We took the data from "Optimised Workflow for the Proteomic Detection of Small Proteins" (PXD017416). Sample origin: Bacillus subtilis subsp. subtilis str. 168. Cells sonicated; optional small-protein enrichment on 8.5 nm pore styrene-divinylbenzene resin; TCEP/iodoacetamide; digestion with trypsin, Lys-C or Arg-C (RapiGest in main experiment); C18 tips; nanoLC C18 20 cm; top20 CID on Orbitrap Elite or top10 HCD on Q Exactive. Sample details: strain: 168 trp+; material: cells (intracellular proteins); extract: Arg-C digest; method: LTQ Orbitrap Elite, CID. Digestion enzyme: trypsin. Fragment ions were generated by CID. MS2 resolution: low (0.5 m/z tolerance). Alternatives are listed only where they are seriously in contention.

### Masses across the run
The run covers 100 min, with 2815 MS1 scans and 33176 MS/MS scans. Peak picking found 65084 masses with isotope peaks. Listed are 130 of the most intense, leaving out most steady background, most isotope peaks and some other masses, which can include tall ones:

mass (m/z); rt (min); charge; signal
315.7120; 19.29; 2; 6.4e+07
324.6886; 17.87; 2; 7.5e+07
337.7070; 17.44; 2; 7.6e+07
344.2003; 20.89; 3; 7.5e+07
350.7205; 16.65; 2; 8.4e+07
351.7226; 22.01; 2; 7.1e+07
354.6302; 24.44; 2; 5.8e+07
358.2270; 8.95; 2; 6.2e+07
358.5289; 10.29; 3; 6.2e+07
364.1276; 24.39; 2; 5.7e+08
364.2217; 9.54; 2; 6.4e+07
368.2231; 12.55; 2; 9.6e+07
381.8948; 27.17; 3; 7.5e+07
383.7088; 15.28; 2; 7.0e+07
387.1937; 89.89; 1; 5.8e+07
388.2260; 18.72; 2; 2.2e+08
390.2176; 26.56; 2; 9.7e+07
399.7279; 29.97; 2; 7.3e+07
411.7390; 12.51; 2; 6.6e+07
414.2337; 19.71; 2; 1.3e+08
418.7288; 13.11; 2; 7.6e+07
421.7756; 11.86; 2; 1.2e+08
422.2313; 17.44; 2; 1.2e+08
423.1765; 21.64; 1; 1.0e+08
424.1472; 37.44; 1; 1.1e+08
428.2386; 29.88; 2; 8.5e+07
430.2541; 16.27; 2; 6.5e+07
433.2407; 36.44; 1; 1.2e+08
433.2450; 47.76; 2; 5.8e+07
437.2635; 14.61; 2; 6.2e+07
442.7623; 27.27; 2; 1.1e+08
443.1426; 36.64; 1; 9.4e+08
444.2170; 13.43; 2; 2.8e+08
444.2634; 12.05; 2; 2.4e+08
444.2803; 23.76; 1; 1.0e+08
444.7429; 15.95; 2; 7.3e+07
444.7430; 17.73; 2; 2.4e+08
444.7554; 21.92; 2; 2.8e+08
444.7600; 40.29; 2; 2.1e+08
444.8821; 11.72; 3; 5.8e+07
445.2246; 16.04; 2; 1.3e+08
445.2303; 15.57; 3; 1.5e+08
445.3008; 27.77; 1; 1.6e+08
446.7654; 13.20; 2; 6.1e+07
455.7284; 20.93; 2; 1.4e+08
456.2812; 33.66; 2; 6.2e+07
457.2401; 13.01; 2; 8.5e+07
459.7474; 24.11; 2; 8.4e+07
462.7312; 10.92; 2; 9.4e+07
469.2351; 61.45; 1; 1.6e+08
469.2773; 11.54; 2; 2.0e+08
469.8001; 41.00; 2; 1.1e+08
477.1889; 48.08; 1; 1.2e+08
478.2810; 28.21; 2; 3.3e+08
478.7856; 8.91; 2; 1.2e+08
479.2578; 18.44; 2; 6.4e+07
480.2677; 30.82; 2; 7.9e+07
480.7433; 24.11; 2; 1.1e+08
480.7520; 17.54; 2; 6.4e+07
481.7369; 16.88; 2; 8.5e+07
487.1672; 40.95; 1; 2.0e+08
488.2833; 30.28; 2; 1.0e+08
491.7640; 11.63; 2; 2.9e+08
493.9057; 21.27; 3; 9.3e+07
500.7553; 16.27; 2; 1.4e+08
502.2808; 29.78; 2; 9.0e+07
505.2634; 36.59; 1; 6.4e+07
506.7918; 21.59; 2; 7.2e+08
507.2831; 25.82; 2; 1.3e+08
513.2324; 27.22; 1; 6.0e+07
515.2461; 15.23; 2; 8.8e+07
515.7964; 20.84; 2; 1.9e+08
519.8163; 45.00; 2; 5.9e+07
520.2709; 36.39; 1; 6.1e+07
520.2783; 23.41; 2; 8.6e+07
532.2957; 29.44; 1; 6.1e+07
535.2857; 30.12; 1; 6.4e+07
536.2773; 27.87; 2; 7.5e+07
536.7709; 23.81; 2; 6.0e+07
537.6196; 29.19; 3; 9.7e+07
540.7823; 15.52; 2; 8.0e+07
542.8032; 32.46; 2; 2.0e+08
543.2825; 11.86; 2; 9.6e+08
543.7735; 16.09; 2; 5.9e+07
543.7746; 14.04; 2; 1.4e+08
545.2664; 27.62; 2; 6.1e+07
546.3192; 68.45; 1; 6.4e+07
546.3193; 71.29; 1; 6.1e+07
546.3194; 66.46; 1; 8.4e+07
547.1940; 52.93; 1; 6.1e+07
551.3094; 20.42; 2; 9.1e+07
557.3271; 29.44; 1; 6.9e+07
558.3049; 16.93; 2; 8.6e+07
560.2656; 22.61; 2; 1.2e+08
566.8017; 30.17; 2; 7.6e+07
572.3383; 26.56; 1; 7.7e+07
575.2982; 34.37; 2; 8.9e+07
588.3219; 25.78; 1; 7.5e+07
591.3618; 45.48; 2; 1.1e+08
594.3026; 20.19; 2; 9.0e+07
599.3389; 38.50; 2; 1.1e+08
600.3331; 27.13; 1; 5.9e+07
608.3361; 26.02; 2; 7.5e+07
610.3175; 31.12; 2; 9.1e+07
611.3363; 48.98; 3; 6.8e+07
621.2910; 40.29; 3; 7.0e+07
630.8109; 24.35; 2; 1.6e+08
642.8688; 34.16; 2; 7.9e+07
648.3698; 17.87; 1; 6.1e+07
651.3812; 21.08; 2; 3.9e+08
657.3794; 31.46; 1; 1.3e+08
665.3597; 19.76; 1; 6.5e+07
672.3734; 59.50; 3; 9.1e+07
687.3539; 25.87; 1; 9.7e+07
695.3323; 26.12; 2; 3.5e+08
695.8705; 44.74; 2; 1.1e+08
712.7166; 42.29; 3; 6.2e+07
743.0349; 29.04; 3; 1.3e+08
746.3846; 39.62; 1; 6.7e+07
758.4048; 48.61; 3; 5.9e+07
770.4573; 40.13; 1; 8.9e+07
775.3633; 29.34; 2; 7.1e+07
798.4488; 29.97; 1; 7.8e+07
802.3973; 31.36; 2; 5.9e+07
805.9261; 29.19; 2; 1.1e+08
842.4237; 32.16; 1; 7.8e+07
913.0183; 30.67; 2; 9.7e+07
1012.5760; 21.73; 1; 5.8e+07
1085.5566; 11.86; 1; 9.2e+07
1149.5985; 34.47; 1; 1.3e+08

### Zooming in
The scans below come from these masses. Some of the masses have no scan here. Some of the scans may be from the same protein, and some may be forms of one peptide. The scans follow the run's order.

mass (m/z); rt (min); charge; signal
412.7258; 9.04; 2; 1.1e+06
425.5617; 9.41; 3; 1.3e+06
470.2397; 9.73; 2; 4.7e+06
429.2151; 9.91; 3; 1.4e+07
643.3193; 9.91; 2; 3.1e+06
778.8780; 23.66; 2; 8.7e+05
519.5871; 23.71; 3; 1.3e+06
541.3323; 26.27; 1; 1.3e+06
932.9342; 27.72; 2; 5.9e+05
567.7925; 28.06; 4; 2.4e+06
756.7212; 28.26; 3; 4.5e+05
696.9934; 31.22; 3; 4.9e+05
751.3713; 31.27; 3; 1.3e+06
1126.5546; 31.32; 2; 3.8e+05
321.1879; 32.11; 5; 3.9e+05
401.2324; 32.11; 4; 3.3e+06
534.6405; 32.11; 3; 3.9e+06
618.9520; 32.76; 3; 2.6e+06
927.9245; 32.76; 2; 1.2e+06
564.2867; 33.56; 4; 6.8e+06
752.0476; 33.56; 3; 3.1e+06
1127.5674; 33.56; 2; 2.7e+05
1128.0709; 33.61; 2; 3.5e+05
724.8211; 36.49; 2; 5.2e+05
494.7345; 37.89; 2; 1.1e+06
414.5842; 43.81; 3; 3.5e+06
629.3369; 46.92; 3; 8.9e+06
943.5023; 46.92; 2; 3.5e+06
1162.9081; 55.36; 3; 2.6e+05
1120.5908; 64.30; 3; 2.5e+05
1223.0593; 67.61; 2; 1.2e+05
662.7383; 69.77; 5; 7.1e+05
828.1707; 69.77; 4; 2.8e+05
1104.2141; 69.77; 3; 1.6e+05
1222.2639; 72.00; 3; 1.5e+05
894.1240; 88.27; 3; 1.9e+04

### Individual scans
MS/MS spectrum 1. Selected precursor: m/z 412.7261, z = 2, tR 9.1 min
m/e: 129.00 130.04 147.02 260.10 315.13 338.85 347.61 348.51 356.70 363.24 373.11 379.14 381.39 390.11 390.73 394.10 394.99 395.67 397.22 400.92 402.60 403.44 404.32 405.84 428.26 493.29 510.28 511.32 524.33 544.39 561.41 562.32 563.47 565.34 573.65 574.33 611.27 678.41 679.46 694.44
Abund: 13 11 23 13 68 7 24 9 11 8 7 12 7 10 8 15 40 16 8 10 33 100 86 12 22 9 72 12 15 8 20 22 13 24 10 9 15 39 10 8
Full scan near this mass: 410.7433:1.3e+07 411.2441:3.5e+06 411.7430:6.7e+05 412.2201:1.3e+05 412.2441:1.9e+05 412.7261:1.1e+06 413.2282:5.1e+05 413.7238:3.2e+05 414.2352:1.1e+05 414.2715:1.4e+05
Assignment: MKHLPAQ [0.99]
Assigned peaks: [(129.00, "y1-H2O+"), (147.02, "y1+"), (260.10, "b2+"), (315.13, "y3+"), (379.14, "b3-H2O+"), (397.22, "b3+"), (403.44, "precursor-H2O++"), (428.26, "y4+"), (493.29, "b4-NH3+"), (510.28, "b4+"), (511.32, "b4+ M+1"), (565.34, "y5+"), (678.41, "b6+"), (679.46, "b6+ M+1")]

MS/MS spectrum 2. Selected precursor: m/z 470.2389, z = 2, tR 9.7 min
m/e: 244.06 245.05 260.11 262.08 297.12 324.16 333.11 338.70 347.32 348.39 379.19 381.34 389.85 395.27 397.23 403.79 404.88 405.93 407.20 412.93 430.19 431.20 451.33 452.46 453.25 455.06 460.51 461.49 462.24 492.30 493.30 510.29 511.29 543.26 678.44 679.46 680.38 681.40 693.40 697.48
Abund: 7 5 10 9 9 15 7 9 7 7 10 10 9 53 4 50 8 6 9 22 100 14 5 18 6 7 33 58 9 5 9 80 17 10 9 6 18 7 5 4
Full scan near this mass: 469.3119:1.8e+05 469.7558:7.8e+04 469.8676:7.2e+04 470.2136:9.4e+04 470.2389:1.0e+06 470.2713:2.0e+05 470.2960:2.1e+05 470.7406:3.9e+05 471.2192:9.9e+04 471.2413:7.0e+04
Against scan 1, the neutral mass is about 115.03 Da heavier. Shared peaks include that scan's b2+, b3+, b4+ and b6+. Moved by the same mass: scan 1's y1+ to 262.08 (y2+ here), y3+ to 430.19 (y4+ here), y4+ to 543.26 (y5+ here), y5+ to 680.38 (y6+ here).
Assignment: MKHLPAQD [0.99]
Assigned peaks: [(244.06, "y2-H2O+"), (260.11, "b2+"), (262.08, "y2+"), (333.11, "y3+"), (379.19, "b3-H2O+"), (397.23, "b3+"), (403.79, "b7++"), (430.19, "y4+"), (431.20, "y4+ M+1"), (461.49, "precursor-H2O++"), (492.30, "b4-H2O+"), (493.30, "b4-NH3+"), (510.29, "b4+"), (511.29, "b4+ M+1"), (543.26, "y5+"), (678.44, "b6+"), (680.38, "y6+"), (681.40, "y6+ M+1")]

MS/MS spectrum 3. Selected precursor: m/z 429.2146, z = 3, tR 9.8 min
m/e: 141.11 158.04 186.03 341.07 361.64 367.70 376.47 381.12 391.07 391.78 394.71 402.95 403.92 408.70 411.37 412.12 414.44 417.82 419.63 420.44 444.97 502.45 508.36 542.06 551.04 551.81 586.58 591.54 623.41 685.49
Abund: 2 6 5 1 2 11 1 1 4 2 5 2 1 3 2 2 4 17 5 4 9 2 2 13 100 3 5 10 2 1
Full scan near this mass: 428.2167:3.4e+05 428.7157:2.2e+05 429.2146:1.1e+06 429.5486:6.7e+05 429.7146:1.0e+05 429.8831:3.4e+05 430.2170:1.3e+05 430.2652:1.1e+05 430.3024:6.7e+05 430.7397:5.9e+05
Assignment: NAPDHKDGYIR [0.99]
Assigned peaks: [(186.03, "b2+"), (444.97, "y7++"), (508.36, "y4+"), (542.06, "y9-H2O++"), (551.04, "y9++"), (586.58, "y10++"), (623.41, "y5+")]

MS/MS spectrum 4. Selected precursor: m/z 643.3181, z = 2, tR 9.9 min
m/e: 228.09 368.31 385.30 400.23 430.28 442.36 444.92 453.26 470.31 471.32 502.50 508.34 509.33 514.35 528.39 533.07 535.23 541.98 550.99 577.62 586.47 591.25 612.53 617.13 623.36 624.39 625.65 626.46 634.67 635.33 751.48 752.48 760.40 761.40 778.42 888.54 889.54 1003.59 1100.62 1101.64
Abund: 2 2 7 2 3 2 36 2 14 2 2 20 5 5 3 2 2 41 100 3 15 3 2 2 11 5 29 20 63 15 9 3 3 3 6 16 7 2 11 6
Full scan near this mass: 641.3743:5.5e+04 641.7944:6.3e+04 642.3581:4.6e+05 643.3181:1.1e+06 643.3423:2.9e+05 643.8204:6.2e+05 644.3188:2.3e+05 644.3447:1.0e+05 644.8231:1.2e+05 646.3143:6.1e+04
The same neutral mass as scan 3, in a different charge state and at about the same time. Shared peaks include that scan's y4+, y5+, y7++, y9++ and y10++.
Assignment: NAPDHKDGYIR [0.99]
Assigned peaks: [(444.92, "y7++"), (502.50, "y8++"), (508.34, "y4+"), (509.33, "y4+ M+1"), (535.23, "b5+"), (541.98, "y9-H2O++"), (550.99, "y9++"), (586.47, "y10++"), (623.36, "y5+"), (624.39, "y5+ M+1"), (634.67, "precursor-H2O++"), (751.48, "y6+"), (752.48, "y6+ M+1"), (760.40, "b7-H2O+"), (761.40, "b7-NH3+"), (778.42, "b7+"), (888.54, "y7+"), (889.54, "y7+ M+1"), (1003.59, "y8+"), (1100.62, "y9+"), (1101.64, "y9+ M+1")]

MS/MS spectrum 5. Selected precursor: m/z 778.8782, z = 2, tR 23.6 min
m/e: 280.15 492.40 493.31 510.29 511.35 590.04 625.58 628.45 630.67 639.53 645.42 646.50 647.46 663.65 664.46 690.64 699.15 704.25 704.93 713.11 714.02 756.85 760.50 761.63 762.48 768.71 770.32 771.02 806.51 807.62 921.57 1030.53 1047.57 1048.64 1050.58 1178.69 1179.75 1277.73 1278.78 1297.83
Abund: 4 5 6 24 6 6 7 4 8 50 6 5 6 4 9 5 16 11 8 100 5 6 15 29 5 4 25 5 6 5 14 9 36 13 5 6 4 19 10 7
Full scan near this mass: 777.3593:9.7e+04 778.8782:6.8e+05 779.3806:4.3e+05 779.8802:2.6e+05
Against scan 2, the neutral mass is about 617.28 Da heavier. Shared peaks include scan 2's b4+. Moved by the same mass: scan 2's y4+ to 1047.57 (y9+ here), y6+ to 1297.83 (y11+ here).
Assignment: MKHLPAQDEQVFN [0.99]
Assigned peaks: [(280.15, "y2+"), (492.40, "b4-H2O+"), (493.31, "b4-NH3+"), (510.29, "b4+"), (511.35, "b4+ M+1"), (590.04, "b10++"), (639.53, "b11++"), (713.11, "b12++"), (806.51, "b7+"), (921.57, "b8+"), (1030.53, "y9-NH3+"), (1047.57, "y9+"), (1048.64, "y9+ M+1"), (1050.58, "b9+"), (1178.69, "b10+"), (1179.75, "b10+ M+1"), (1277.73, "b11+"), (1278.78, "b11+ M+1"), (1297.83, "y11+")]

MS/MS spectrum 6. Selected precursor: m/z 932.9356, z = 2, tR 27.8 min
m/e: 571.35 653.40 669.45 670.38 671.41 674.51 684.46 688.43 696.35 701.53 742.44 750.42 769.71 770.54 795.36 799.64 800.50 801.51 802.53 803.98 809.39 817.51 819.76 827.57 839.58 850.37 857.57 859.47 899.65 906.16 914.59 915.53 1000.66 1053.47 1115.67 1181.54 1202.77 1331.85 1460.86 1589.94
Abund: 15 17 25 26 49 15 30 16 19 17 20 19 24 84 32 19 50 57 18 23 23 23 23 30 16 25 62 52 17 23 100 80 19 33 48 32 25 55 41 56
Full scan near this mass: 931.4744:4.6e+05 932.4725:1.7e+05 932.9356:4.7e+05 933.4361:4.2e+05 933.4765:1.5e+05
Assignment: LLEQSLKSTDSEEEQE [0.99]
Assigned peaks: [(571.35, "b5+"), (684.46, "b6+"), (750.42, "y6+"), (859.47, "b15++"), (899.65, "b8+"), (1000.66, "b9+"), (1053.47, "y9+"), (1115.67, "b10+"), (1181.54, "y10+"), (1202.77, "b11+"), (1331.85, "b12+"), (1460.86, "b13+"), (1589.94, "b14+")]

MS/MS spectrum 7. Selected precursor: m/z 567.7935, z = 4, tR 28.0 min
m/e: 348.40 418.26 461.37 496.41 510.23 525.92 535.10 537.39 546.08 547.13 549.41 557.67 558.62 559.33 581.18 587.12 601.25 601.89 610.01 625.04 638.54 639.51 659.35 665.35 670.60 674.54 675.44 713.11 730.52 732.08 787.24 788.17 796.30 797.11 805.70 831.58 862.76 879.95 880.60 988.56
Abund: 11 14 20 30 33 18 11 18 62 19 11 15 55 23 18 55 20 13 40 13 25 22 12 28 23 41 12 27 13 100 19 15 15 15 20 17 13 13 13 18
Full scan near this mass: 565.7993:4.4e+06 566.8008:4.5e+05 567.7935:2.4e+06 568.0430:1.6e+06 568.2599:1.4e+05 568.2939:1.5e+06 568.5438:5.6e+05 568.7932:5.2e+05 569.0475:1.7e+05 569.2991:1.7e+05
Assignment: MKHLPAQDEQVFNAIKNER [0.99]
Assigned peaks: [(418.26, "y3+"), (461.37, "b8++"), (496.41, "y8++"), (510.23, "b4+"), (525.92, "b9++"), (546.08, "y9++ or y4+"), (587.12, "y15+++"), (610.01, "y10++"), (659.35, "y5+"), (670.60, "y17+++"), (674.54, "y11++"), (713.11, "b12++ or y18+++"), (730.52, "y6+"), (732.08, "y12++"), (796.30, "y13++ or b14-H2O++"), (805.70, "b14++"), (831.58, "y14++"), (879.95, "y15++")]

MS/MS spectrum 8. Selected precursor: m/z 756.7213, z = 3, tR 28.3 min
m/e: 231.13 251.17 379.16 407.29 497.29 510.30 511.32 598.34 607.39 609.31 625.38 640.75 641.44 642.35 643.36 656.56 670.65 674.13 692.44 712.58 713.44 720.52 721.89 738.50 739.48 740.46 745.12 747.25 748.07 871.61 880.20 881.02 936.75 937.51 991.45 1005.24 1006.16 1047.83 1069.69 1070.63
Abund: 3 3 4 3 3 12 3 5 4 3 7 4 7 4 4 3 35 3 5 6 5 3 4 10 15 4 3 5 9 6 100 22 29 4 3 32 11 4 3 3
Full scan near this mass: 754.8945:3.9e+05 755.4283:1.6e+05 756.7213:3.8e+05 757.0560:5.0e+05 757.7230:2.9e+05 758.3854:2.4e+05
The same neutral mass as scan 7, in a different charge state and at about the same time. Recurring here: that scan's b4+, y15++ and y17+++.
Assignment: MKHLPAQDEQVFNAIKNER [0.90]
Assigned peaks: [(379.16, "b3-H2O+"), (510.30, "b4+"), (511.32, "b4+ M+1"), (607.39, "b5+"), (641.44, "y5-H2O+"), (670.65, "y17+++"), (880.20, "y15++"), (936.75, "y16++"), (991.45, "y8+"), (1005.24, "y17++")]

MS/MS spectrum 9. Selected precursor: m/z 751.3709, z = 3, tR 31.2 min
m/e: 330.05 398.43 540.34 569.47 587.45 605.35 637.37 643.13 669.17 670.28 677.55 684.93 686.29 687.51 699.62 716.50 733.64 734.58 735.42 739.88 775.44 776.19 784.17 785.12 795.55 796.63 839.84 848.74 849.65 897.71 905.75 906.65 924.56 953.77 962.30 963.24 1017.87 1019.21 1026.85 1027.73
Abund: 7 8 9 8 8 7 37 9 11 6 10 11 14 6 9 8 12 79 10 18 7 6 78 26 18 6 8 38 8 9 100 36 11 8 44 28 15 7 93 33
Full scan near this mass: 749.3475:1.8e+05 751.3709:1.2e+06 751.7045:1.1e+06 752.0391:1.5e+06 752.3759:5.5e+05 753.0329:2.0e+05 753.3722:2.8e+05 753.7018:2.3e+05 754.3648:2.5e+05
Assignment: AEELNEVNTDNVEPTTHVLK [0.99]
Assigned peaks: [(330.05, "b3+"), (398.43, "y7++"), (540.34, "b5-NH3+"), (569.47, "y10++"), (669.17, "b6-NH3+ or y12-NH3++"), (677.55, "y12++"), (684.93, "y18+++"), (686.29, "b6+"), (734.58, "y13++"), (784.17, "y14++"), (795.55, "y7+"), (796.63, "y7+ M+1"), (848.74, "y15++"), (905.75, "y16++"), (924.56, "y8+"), (962.30, "y17++"), (1026.85, "y18++")]

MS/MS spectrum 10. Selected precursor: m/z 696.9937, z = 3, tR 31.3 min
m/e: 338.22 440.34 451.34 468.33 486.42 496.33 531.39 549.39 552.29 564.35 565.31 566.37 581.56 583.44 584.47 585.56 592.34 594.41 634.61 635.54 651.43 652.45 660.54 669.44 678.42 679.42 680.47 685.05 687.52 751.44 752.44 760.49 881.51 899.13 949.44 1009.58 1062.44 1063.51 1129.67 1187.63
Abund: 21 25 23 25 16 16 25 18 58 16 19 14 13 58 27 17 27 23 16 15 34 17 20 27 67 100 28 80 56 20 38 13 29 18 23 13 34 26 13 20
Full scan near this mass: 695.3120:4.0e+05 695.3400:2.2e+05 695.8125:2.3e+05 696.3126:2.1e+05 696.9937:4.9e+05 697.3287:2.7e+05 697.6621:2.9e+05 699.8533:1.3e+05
Assignment: EYSKEQSDIQETVDVYR [0.90]
Assigned peaks: [(338.22, "y2+"), (496.33, "y8-H2O++"), (552.29, "y4+"), (651.43, "y5+"), (652.45, "y5+ M+1"), (660.54, "b11-H2O++"), (669.44, "b11++"), (752.44, "y6+"), (760.49, "b13-H2O++"), (881.51, "y7+"), (899.13, "y15++"), (1009.58, "y8+")]

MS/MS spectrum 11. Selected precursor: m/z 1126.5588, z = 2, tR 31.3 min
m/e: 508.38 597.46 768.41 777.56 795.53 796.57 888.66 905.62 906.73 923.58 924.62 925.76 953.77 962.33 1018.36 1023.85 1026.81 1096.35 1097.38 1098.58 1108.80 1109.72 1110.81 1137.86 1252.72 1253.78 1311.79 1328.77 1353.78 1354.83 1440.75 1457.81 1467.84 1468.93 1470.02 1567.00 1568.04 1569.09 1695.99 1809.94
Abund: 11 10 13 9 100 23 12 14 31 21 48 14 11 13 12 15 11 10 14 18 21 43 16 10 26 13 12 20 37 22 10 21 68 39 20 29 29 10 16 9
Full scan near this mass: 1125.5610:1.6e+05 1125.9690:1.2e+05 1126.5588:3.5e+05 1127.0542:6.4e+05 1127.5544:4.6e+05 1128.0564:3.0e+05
The same neutral mass as scan 9, in a different charge state and at about the same time. The peaks in common include scan 9's y7+, y8+, y16++, y17++ and y18++.
Assignment: AEELNEVNTDNVEPTTHVLK [0.99]
Assigned peaks: [(597.46, "y5+"), (768.41, "b7-NH3+"), (777.56, "y7-H2O+"), (795.53, "y7+"), (796.57, "y7+ M+1"), (905.62, "y16++"), (924.62, "y8+"), (925.76, "y8+ M+1"), (962.33, "y17++"), (1023.85, "y9+"), (1026.81, "y18++"), (1098.58, "b10-NH3+"), (1137.86, "y10+"), (1252.72, "y11+"), (1253.78, "y11+ M+1"), (1328.77, "b12+"), (1353.78, "y12+"), (1354.83, "y12+ M+1"), (1440.75, "b13-NH3+"), (1457.81, "b13+"), (1467.84, "y13+"), (1468.93, "y13+ M+1"), (1567.00, "y14+"), (1568.04, "y14+ M+1"), (1695.99, "y15+"), (1809.94, "y16+")]

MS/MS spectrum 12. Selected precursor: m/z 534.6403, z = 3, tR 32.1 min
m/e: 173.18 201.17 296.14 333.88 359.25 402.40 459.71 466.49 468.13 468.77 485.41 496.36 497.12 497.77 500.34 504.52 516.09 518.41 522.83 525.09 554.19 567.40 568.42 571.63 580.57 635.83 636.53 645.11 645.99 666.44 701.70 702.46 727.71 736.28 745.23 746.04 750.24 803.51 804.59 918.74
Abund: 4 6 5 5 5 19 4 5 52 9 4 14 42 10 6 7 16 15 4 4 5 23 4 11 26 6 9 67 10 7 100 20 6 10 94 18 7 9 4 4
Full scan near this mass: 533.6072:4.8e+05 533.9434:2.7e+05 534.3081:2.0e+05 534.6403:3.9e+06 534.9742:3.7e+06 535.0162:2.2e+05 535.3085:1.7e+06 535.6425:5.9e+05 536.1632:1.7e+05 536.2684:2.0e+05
Assignment: ISIEEVKHVAHLAR [0.99]
Assigned peaks: [(173.18, "a2+"), (201.17, "b2+"), (333.88, "y6++"), (359.25, "y3+"), (402.40, "y7++"), (466.49, "y8++"), (468.13, "y12+++"), (468.77, "b8++"), (496.36, "y4+"), (497.12, "y13+++"), (516.09, "y9++"), (518.41, "b9++"), (567.40, "y5+"), (568.42, "y5+ M+1"), (580.57, "y10++"), (645.11, "y11++"), (666.44, "y6+"), (701.70, "y12++"), (745.23, "y13++"), (803.51, "y7+"), (804.59, "y7+ M+1")]

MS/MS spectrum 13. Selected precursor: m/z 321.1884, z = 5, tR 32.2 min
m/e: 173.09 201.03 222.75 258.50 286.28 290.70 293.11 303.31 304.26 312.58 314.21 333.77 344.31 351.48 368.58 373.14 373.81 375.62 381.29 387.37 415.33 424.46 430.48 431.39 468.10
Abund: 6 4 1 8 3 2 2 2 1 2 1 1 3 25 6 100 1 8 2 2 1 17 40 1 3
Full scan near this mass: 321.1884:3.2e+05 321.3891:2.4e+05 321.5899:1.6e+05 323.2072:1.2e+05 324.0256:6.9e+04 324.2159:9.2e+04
Assignment: ISIEEVKHVAHLAR [0.90]
Assigned peaks: [(173.09, "a2+"), (201.03, "b2+"), (286.28, "a3+"), (344.31, "y9+++"), (424.46, "y11-H2O+++"), (430.48, "y11+++"), (468.10, "y12+++")]

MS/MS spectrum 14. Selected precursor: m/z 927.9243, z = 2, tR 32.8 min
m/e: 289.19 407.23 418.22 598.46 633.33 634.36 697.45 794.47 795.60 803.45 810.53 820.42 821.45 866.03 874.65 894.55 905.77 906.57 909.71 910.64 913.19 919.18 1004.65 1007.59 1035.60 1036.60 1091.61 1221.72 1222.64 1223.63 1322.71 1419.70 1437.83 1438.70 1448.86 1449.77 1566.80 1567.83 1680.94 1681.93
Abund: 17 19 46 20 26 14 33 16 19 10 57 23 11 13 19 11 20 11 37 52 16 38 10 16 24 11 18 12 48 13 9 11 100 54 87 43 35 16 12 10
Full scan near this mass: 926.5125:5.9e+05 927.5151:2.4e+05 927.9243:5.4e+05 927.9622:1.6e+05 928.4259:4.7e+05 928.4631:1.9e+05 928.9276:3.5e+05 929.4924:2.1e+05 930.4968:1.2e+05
Assignment: YSRPEMSAIWTDENR [0.99]
Assigned peaks: [(289.19, "y2+"), (407.23, "b3+"), (418.22, "y3+"), (633.33, "b5+"), (820.42, "y6+"), (821.45, "y6+ M+1"), (894.55, "a8+"), (919.18, "precursor-H2O++"), (1004.65, "y8+"), (1007.59, "a9+"), (1035.60, "b9+"), (1036.60, "b9+ M+1"), (1091.61, "y9+"), (1221.72, "b10+"), (1222.64, "y10+"), (1223.63, "y10+ M+1"), (1322.71, "b11+"), (1419.70, "b12-H2O+"), (1437.83, "b12+"), (1438.70, "b12+ M+1"), (1448.86, "y12+"), (1449.77, "y12+ M+1"), (1566.80, "b13+"), (1567.83, "b13+ M+1"), (1680.94, "b14+"), (1681.93, "b14+ M+1")]

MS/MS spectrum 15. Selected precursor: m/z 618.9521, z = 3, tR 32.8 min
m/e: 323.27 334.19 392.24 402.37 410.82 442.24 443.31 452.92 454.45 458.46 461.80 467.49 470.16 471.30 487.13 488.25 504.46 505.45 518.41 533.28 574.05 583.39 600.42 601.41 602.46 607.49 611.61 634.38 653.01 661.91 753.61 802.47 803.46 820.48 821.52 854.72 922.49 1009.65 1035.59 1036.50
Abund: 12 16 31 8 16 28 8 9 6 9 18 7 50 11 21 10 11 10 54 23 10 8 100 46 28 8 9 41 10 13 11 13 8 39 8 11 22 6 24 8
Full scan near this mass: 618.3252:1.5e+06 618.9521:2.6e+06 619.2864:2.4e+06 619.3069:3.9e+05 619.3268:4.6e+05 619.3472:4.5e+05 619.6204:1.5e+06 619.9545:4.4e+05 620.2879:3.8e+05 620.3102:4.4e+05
Assignment: YSRPEMSAIWTDENR [0.90]
Assigned peaks: [(410.82, "y6++"), (452.92, "b8-H2O++"), (458.46, "y7-H2O++"), (461.80, "b8++"), (467.49, "y7++"), (504.46, "b4+"), (518.41, "b9++"), (533.28, "y4+"), (611.61, "b10++"), (634.38, "y5+"), (653.01, "b11-H2O++"), (661.91, "b11++"), (802.47, "y6-H2O+"), (820.48, "y6+"), (821.52, "y6+ M+1"), (922.49, "b8+"), (1035.59, "b9+"), (1036.50, "b9+ M+1")]

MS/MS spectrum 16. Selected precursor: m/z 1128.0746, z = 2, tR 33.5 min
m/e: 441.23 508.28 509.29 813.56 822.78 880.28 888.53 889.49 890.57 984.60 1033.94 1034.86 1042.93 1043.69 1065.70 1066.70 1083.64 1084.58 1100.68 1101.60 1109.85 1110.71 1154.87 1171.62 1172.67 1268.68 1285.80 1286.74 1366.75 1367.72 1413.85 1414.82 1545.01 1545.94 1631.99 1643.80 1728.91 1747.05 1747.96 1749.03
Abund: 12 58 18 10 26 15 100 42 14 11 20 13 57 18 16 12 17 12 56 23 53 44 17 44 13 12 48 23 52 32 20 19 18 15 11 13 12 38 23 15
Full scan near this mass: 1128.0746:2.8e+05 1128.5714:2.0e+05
Assignment: GLPVEDVMKNAPDHKDGYIR with an M+1 precursor [0.98]
Assigned peaks: [(508.28, "y4+"), (509.29, "y4+ M+1"), (813.56, "a8+"), (822.78, "y14++"), (880.28, "y15++"), (888.53, "y7+"), (889.49, "y7+ M+1"), (1042.93, "y18++"), (1065.70, "b10-H2O+"), (1083.64, "b10+"), (1084.58, "b10+ M+1"), (1100.68, "y9+"), (1101.60, "y9+ M+1"), (1154.87, "b11+"), (1171.62, "y10+"), (1172.67, "y10+ M+1"), (1268.68, "y11-NH3+"), (1285.80, "y11+"), (1286.74, "y11+ M+1"), (1366.75, "b13+"), (1367.72, "b13+ M+1"), (1413.85, "y12+"), (1414.82, "y12+ M+1"), (1545.01, "y13+"), (1545.94, "y13+ M+1"), (1631.99, "b15+"), (1643.80, "y14+"), (1728.91, "b16-H2O+"), (1747.05, "b16+"), (1747.96, "b16+ M+1")]

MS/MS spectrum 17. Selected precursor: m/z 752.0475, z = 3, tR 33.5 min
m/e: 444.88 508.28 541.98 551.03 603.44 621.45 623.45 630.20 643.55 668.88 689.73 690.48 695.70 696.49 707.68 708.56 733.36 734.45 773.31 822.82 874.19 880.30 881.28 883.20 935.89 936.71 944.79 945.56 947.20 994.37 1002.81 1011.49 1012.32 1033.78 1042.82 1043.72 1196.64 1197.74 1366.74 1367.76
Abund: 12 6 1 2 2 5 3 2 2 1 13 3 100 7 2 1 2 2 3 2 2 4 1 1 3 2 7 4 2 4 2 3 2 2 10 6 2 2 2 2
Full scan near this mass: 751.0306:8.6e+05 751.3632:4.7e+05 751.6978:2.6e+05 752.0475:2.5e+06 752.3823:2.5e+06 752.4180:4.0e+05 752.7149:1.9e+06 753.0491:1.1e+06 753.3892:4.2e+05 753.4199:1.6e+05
Against scan 3, the neutral mass is about 968.50 Da heavier. Shared peaks include scan 3's y4+, y5+, y7++ and y9++.
Assignment: GLPVEDVMKNAPDHKDGYIR [0.99]
Assigned peaks: [(444.88, "y7++"), (508.28, "y4+"), (551.03, "y9++"), (623.45, "y5+"), (689.73, "y18-H2O+++ or y18-NH3+++"), (695.70, "y18+++"), (707.68, "y12++"), (734.45, "y6-NH3+"), (874.19, "b16++"), (880.30, "y15++"), (944.79, "y16++"), (994.37, "y17++"), (1042.82, "y18++"), (1366.74, "b13+")]

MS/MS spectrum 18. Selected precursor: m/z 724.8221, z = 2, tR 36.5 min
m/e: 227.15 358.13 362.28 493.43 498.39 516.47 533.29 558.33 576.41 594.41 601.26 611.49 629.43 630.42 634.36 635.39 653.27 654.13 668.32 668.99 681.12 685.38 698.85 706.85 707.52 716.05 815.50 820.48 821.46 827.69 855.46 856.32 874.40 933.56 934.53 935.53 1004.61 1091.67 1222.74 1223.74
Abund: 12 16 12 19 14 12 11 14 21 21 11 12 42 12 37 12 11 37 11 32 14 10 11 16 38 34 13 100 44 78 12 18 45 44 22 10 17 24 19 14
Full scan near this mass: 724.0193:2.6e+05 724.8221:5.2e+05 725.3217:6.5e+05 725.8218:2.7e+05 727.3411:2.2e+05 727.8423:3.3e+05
Against scan 14, the neutral mass is about 406.20 Da lighter. The peaks in common include that scan's y6+, y8+, y9+ and y10+. Shifted by that mass: that scan's b5+ to 227.15 (b2+ here), b9+ to 629.43 (b6+ here), b10+ to 815.50 (b7+ here).
Assignment: PEMSAIWTDENR [0.99]
Assigned peaks: [(227.15, "b2+"), (358.13, "b3+"), (498.39, "b5-H2O+"), (533.29, "y4+"), (611.49, "b6-H2O+"), (629.43, "b6+"), (630.42, "b6+ M+1"), (634.36, "y5+"), (635.39, "y5+ M+1"), (716.05, "precursor-H2O++"), (815.50, "b7+"), (820.48, "y6+"), (821.46, "y6+ M+1"), (933.56, "y7+"), (934.53, "y7+ M+1"), (1004.61, "y8+"), (1091.67, "y9+"), (1222.74, "y10+"), (1223.74, "y10+ M+1")]

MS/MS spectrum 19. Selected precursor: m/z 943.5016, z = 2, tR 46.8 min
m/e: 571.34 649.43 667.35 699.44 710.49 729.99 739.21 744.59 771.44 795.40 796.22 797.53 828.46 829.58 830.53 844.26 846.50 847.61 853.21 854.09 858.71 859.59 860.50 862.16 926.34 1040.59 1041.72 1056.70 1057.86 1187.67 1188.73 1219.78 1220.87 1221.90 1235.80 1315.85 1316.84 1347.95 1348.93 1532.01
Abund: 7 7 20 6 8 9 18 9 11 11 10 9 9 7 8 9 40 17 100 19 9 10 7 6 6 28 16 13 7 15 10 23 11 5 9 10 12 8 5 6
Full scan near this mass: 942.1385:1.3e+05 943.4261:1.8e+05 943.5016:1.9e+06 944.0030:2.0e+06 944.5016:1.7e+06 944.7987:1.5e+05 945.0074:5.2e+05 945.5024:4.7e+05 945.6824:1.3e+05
Assignment: VAALTDKFPLYKELDY [0.99]
Assigned peaks: [(571.34, "b6+"), (667.35, "y5+"), (699.44, "b7+"), (739.21, "b13++"), (828.46, "b8-H2O+"), (830.53, "y6+"), (846.50, "b8+"), (847.61, "b8+ M+1"), (853.21, "b15++"), (858.71, "y14++"), (1040.59, "y8+"), (1041.72, "y8+ M+1"), (1056.70, "b10+"), (1057.86, "b10+ M+1"), (1187.67, "y9+"), (1188.73, "y9+ M+1"), (1219.78, "b11+"), (1220.87, "b11+ M+1"), (1315.85, "y10+"), (1347.95, "b12+"), (1348.93, "b12+ M+1"), (1532.01, "y12+")]

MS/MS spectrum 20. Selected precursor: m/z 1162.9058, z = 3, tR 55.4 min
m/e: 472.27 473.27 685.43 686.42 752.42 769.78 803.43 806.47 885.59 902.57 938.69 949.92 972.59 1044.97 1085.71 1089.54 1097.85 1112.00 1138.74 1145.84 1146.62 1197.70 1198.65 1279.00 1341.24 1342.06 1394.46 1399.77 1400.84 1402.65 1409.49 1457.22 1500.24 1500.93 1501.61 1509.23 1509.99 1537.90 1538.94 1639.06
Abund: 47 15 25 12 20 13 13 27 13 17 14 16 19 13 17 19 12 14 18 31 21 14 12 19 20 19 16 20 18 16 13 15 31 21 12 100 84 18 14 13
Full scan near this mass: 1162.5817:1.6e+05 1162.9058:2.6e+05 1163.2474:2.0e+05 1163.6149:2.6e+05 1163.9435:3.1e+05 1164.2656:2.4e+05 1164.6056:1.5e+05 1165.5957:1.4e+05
Assignment: none found

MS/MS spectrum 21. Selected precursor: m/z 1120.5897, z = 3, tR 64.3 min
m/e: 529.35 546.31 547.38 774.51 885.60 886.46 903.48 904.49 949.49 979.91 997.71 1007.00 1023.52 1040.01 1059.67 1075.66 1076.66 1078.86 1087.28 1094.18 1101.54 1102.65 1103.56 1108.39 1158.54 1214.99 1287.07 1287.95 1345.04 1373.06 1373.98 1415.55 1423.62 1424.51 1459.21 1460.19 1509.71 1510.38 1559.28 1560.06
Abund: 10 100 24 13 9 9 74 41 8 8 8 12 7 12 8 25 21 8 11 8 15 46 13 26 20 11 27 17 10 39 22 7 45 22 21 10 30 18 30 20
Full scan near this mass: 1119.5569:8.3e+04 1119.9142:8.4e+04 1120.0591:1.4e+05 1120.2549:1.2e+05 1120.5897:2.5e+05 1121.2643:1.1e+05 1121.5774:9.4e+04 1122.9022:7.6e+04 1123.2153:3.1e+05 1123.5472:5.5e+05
Assignment: QIVTATGDGSIAAQSVQHYVEELQ[+0.9840]ETLKTLK with an M+1 precursor [0.85] or another sequence or form [0.15]
Assigned peaks: [(949.49, "y26+++"), (979.91, "y16++"), (1007.00, "y28+++"), (1023.52, "y17++"), (1040.01, "y29+++"), (1158.54, "y20++"), (1214.99, "y21++"), (1287.07, "y23++"), (1345.04, "y24++"), (1373.06, "y25++"), (1415.55, "y26-NH3++"), (1423.62, "y26++"), (1459.21, "y27++"), (1509.71, "y28++"), (1559.28, "y29++")]

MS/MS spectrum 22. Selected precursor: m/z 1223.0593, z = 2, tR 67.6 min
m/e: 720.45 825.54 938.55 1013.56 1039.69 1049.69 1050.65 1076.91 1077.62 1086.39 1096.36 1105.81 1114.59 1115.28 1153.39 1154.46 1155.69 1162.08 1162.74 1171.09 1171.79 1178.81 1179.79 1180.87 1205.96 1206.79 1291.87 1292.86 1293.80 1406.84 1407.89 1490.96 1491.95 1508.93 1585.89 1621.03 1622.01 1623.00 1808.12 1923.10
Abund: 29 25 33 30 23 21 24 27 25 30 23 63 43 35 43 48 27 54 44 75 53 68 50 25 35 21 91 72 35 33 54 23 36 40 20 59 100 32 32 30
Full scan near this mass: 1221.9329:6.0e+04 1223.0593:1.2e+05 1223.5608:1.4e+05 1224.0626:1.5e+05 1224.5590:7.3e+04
Assignment: TVSNMDGMDKVIDTLGEDFTGLS [0.60] or another sequence or form [0.40]
Assigned peaks: [(825.54, "y8+"), (938.55, "y9+"), (1039.69, "y10+"), (1076.91, "b20-H2O++"), (1154.46, "y11+"), (1178.81, "b11+"), (1179.79, "b11+ M+1"), (1291.87, "b12+"), (1292.86, "b12+ M+1"), (1406.84, "b13+"), (1490.96, "b14-NH3+"), (1621.03, "b15+")]

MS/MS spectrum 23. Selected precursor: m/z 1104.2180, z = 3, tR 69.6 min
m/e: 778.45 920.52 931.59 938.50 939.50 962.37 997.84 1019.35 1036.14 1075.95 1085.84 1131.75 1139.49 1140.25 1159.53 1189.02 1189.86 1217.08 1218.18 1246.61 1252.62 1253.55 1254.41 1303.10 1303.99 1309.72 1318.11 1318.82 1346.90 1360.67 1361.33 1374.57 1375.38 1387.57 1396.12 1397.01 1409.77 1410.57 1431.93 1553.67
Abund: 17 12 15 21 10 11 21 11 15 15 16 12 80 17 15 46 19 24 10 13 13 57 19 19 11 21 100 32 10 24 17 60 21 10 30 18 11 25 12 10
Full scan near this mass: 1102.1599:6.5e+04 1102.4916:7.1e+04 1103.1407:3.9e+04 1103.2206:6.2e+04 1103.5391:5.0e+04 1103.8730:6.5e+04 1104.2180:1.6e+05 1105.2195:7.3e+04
Assignment: GFDGDALEEVGAIIALALKN[+0.9840]HEDEGKLEEAR [0.70] or another sequence or form [0.30]
Assigned peaks: [(778.45, "y13++"), (931.59, "y8+"), (962.37, "y17++"), (1019.35, "y18++"), (1075.95, "y19++"), (1139.49, "y21++"), (1189.02, "y22++"), (1253.55, "y23++"), (1318.11, "y24++"), (1374.57, "y25++"), (1387.57, "b14+"), (1410.57, "y26++ or y12-NH3+"), (1553.67, "y29++ or b16-H2O+")]

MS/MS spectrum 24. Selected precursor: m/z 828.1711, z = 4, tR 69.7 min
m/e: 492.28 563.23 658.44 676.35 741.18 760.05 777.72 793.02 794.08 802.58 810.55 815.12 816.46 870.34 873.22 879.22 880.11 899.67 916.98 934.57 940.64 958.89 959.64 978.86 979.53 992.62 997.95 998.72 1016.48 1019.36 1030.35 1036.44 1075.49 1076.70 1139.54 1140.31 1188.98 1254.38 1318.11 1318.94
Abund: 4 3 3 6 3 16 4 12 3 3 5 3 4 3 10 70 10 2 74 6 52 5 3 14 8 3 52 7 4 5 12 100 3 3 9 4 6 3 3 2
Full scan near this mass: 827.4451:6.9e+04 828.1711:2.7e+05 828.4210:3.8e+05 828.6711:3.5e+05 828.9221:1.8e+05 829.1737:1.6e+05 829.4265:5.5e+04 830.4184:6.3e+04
Assignment: GFDGDALEEVGAIIALALKNHEDEGKLEEAR [0.90]
Assigned peaks: [(492.28, "b5+"), (563.23, "b6+"), (658.44, "b7-H2O+"), (676.35, "b7+"), (760.05, "y21+++"), (793.02, "y22+++"), (802.58, "y7+"), (873.22, "y24-H2O+++ or y24-NH3+++"), (916.98, "y25+++"), (940.64, "y26+++"), (978.86, "y27+++"), (997.95, "y28+++"), (1030.35, "y29-H2O+++ or y29-NH3+++"), (1075.49, "y19++"), (1139.54, "y21++"), (1188.98, "y22++"), (1318.11, "y24++")]

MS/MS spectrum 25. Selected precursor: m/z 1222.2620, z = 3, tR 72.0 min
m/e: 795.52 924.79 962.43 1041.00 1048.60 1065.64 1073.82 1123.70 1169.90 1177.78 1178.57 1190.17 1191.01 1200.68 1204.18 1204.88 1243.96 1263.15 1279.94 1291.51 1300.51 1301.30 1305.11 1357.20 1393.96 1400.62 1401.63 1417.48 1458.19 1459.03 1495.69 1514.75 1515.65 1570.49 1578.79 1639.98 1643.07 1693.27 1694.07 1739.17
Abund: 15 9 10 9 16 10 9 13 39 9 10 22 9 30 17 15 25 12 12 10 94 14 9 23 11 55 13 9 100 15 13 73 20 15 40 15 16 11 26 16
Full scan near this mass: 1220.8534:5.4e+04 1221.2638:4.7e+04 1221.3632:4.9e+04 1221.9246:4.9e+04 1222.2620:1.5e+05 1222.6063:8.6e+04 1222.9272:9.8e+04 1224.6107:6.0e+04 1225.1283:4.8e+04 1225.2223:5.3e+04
Assignment: MFTEQLDSIISFAEELNEVNTDN[+0.9840]VEPTTHVLK [0.30] or MFTEQLDSIISFAEELNEVN[+0.9840]TDNVEPTTHVLK [0.25] or MFTEQLDSIISFAEELN[+0.9840]EVNTDNVEPTTHVLK [0.25] or another sequence or form [0.20]
Assigned peaks under the best match: [(795.52, "y7+"), (962.43, "y17++"), (1065.64, "b9+"), (1178.57, "b10+"), (1200.68, "y21++"), (1243.96, "y22++"), (1300.51, "y23++"), (1357.20, "y24++"), (1400.62, "y25++"), (1458.19, "y26++"), (1514.75, "y27++"), (1578.79, "y28++"), (1694.07, "y30++")]

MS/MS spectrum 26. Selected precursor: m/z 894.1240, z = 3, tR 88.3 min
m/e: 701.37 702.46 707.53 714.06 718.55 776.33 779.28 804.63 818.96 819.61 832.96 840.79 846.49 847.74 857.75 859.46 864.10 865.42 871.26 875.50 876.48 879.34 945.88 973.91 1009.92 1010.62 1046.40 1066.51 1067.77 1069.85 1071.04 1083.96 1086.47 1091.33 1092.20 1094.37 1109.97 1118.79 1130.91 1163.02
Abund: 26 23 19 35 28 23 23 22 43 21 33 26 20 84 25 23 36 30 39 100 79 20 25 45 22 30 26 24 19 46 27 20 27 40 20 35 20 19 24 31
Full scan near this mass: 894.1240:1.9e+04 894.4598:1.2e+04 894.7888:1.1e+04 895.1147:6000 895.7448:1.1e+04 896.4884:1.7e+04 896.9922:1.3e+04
Assignment: IELIASENFVSEAVMEAQGSVLTNK with an M+1 precursor [0.30] or IELIASEN[+0.9840]FVSEAVMEAQGSVLTNK [0.05] or another sequence or form [0.65]
Assigned peaks under the best match: [(701.37, "y7-NH3+"), (718.55, "y7+"), (846.49, "y8+"), (1009.92, "b19++"), (1046.40, "y10+"), (1163.02, "y22++")]

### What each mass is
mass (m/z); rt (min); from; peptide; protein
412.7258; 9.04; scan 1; MKHLPAQ; glyA
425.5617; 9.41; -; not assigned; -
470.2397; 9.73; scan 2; MKHLPAQD; glyA
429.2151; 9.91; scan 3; NAPDHKDGYIR; gatC
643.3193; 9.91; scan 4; NAPDHKDGYIR; gatC
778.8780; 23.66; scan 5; MKHLPAQDEQVFN; glyA
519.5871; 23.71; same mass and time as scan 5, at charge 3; MKHLPAQDEQVFN; glyA
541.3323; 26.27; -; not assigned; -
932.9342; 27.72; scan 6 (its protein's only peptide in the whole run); LLEQSLKSTDSEEEQE; mcsA (rests on one peptide)
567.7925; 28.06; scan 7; MKHLPAQDEQVFNAIKNER; glyA
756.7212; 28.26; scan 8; MKHLPAQDEQVFNAIKNER; glyA
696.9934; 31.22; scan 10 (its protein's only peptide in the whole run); EYSKEQSDIQETVDVYR; prfA (rests on one peptide)
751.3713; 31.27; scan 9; AEELNEVNTDNVEPTTHVLK; gatC
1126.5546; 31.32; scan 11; AEELNEVNTDNVEPTTHVLK; gatC
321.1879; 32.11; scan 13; ISIEEVKHVAHLAR; gatC
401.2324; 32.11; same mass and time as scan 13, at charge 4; ISIEEVKHVAHLAR; gatC
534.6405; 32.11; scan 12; ISIEEVKHVAHLAR; gatC
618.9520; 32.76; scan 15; YSRPEMSAIWTDENR; purB
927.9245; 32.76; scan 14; YSRPEMSAIWTDENR; purB
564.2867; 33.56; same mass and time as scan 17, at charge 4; GLPVEDVMKNAPDHKDGYIR; gatC
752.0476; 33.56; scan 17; GLPVEDVMKNAPDHKDGYIR; gatC
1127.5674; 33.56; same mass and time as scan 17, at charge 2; GLPVEDVMKNAPDHKDGYIR; gatC
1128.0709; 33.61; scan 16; GLPVEDVMKNAPDHKDGYIR with an M+1 precursor; gatC
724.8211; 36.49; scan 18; PEMSAIWTDENR; purB
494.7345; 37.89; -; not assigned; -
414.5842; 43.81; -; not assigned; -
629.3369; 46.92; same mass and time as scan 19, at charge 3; VAALTDKFPLYKELDY; glyA
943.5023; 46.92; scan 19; VAALTDKFPLYKELDY; glyA
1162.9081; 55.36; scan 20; not assigned; -
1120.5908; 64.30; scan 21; QIVTATGDGSIAAQSVQHYVEELQ[+0.9840]ETLKTLK with an M+1 precursor; trxB
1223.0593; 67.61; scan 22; TVSNMDGMDKVIDTLGEDFTGLS (uncertain); drm, if the peptide is right
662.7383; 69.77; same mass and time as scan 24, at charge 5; GFDGDALEEVGAIIALALKNHEDEGKLEEAR; glyA
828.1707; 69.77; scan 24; GFDGDALEEVGAIIALALKNHEDEGKLEEAR; glyA
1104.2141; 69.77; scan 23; GFDGDALEEVGAIIALALKN[+0.9840]HEDEGKLEEAR (uncertain); glyA, if the peptide is right
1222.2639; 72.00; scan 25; MFTEQLDSIISFAEELNEVNTDN[+0.9840]VEPTTHVLK (site uncertain); gatC
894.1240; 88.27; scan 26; IELIASENFVSEAVMEAQGSVLTNK with an M+1 precursor (only a guess); glyA, if the peptide is right

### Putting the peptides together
- Scans 1, 2, 5, 7, 8, 19 and 24: 6 peptides of Serine hydroxymethyltransferase (glyA, P39148). These scans cover residues 1-19, 367-397 and 400-415 of its 415 residues. Scans 23 and 26 may belong here too.
- Scans 3, 4, 9, 11, 12, 13, 16, 17 and 25: 5 peptides of Glutamyl-tRNA(Gln) amidotransferase subunit C (gatC, O06492). These scans cover residues 4-17, 27-58 and 71-90 of its 96 residues.
- Scans 14, 15 and 18: 2 peptides of Adenylosuccinate lyase (purB, P12047). These scans cover residues 5-19 of its 431 residues.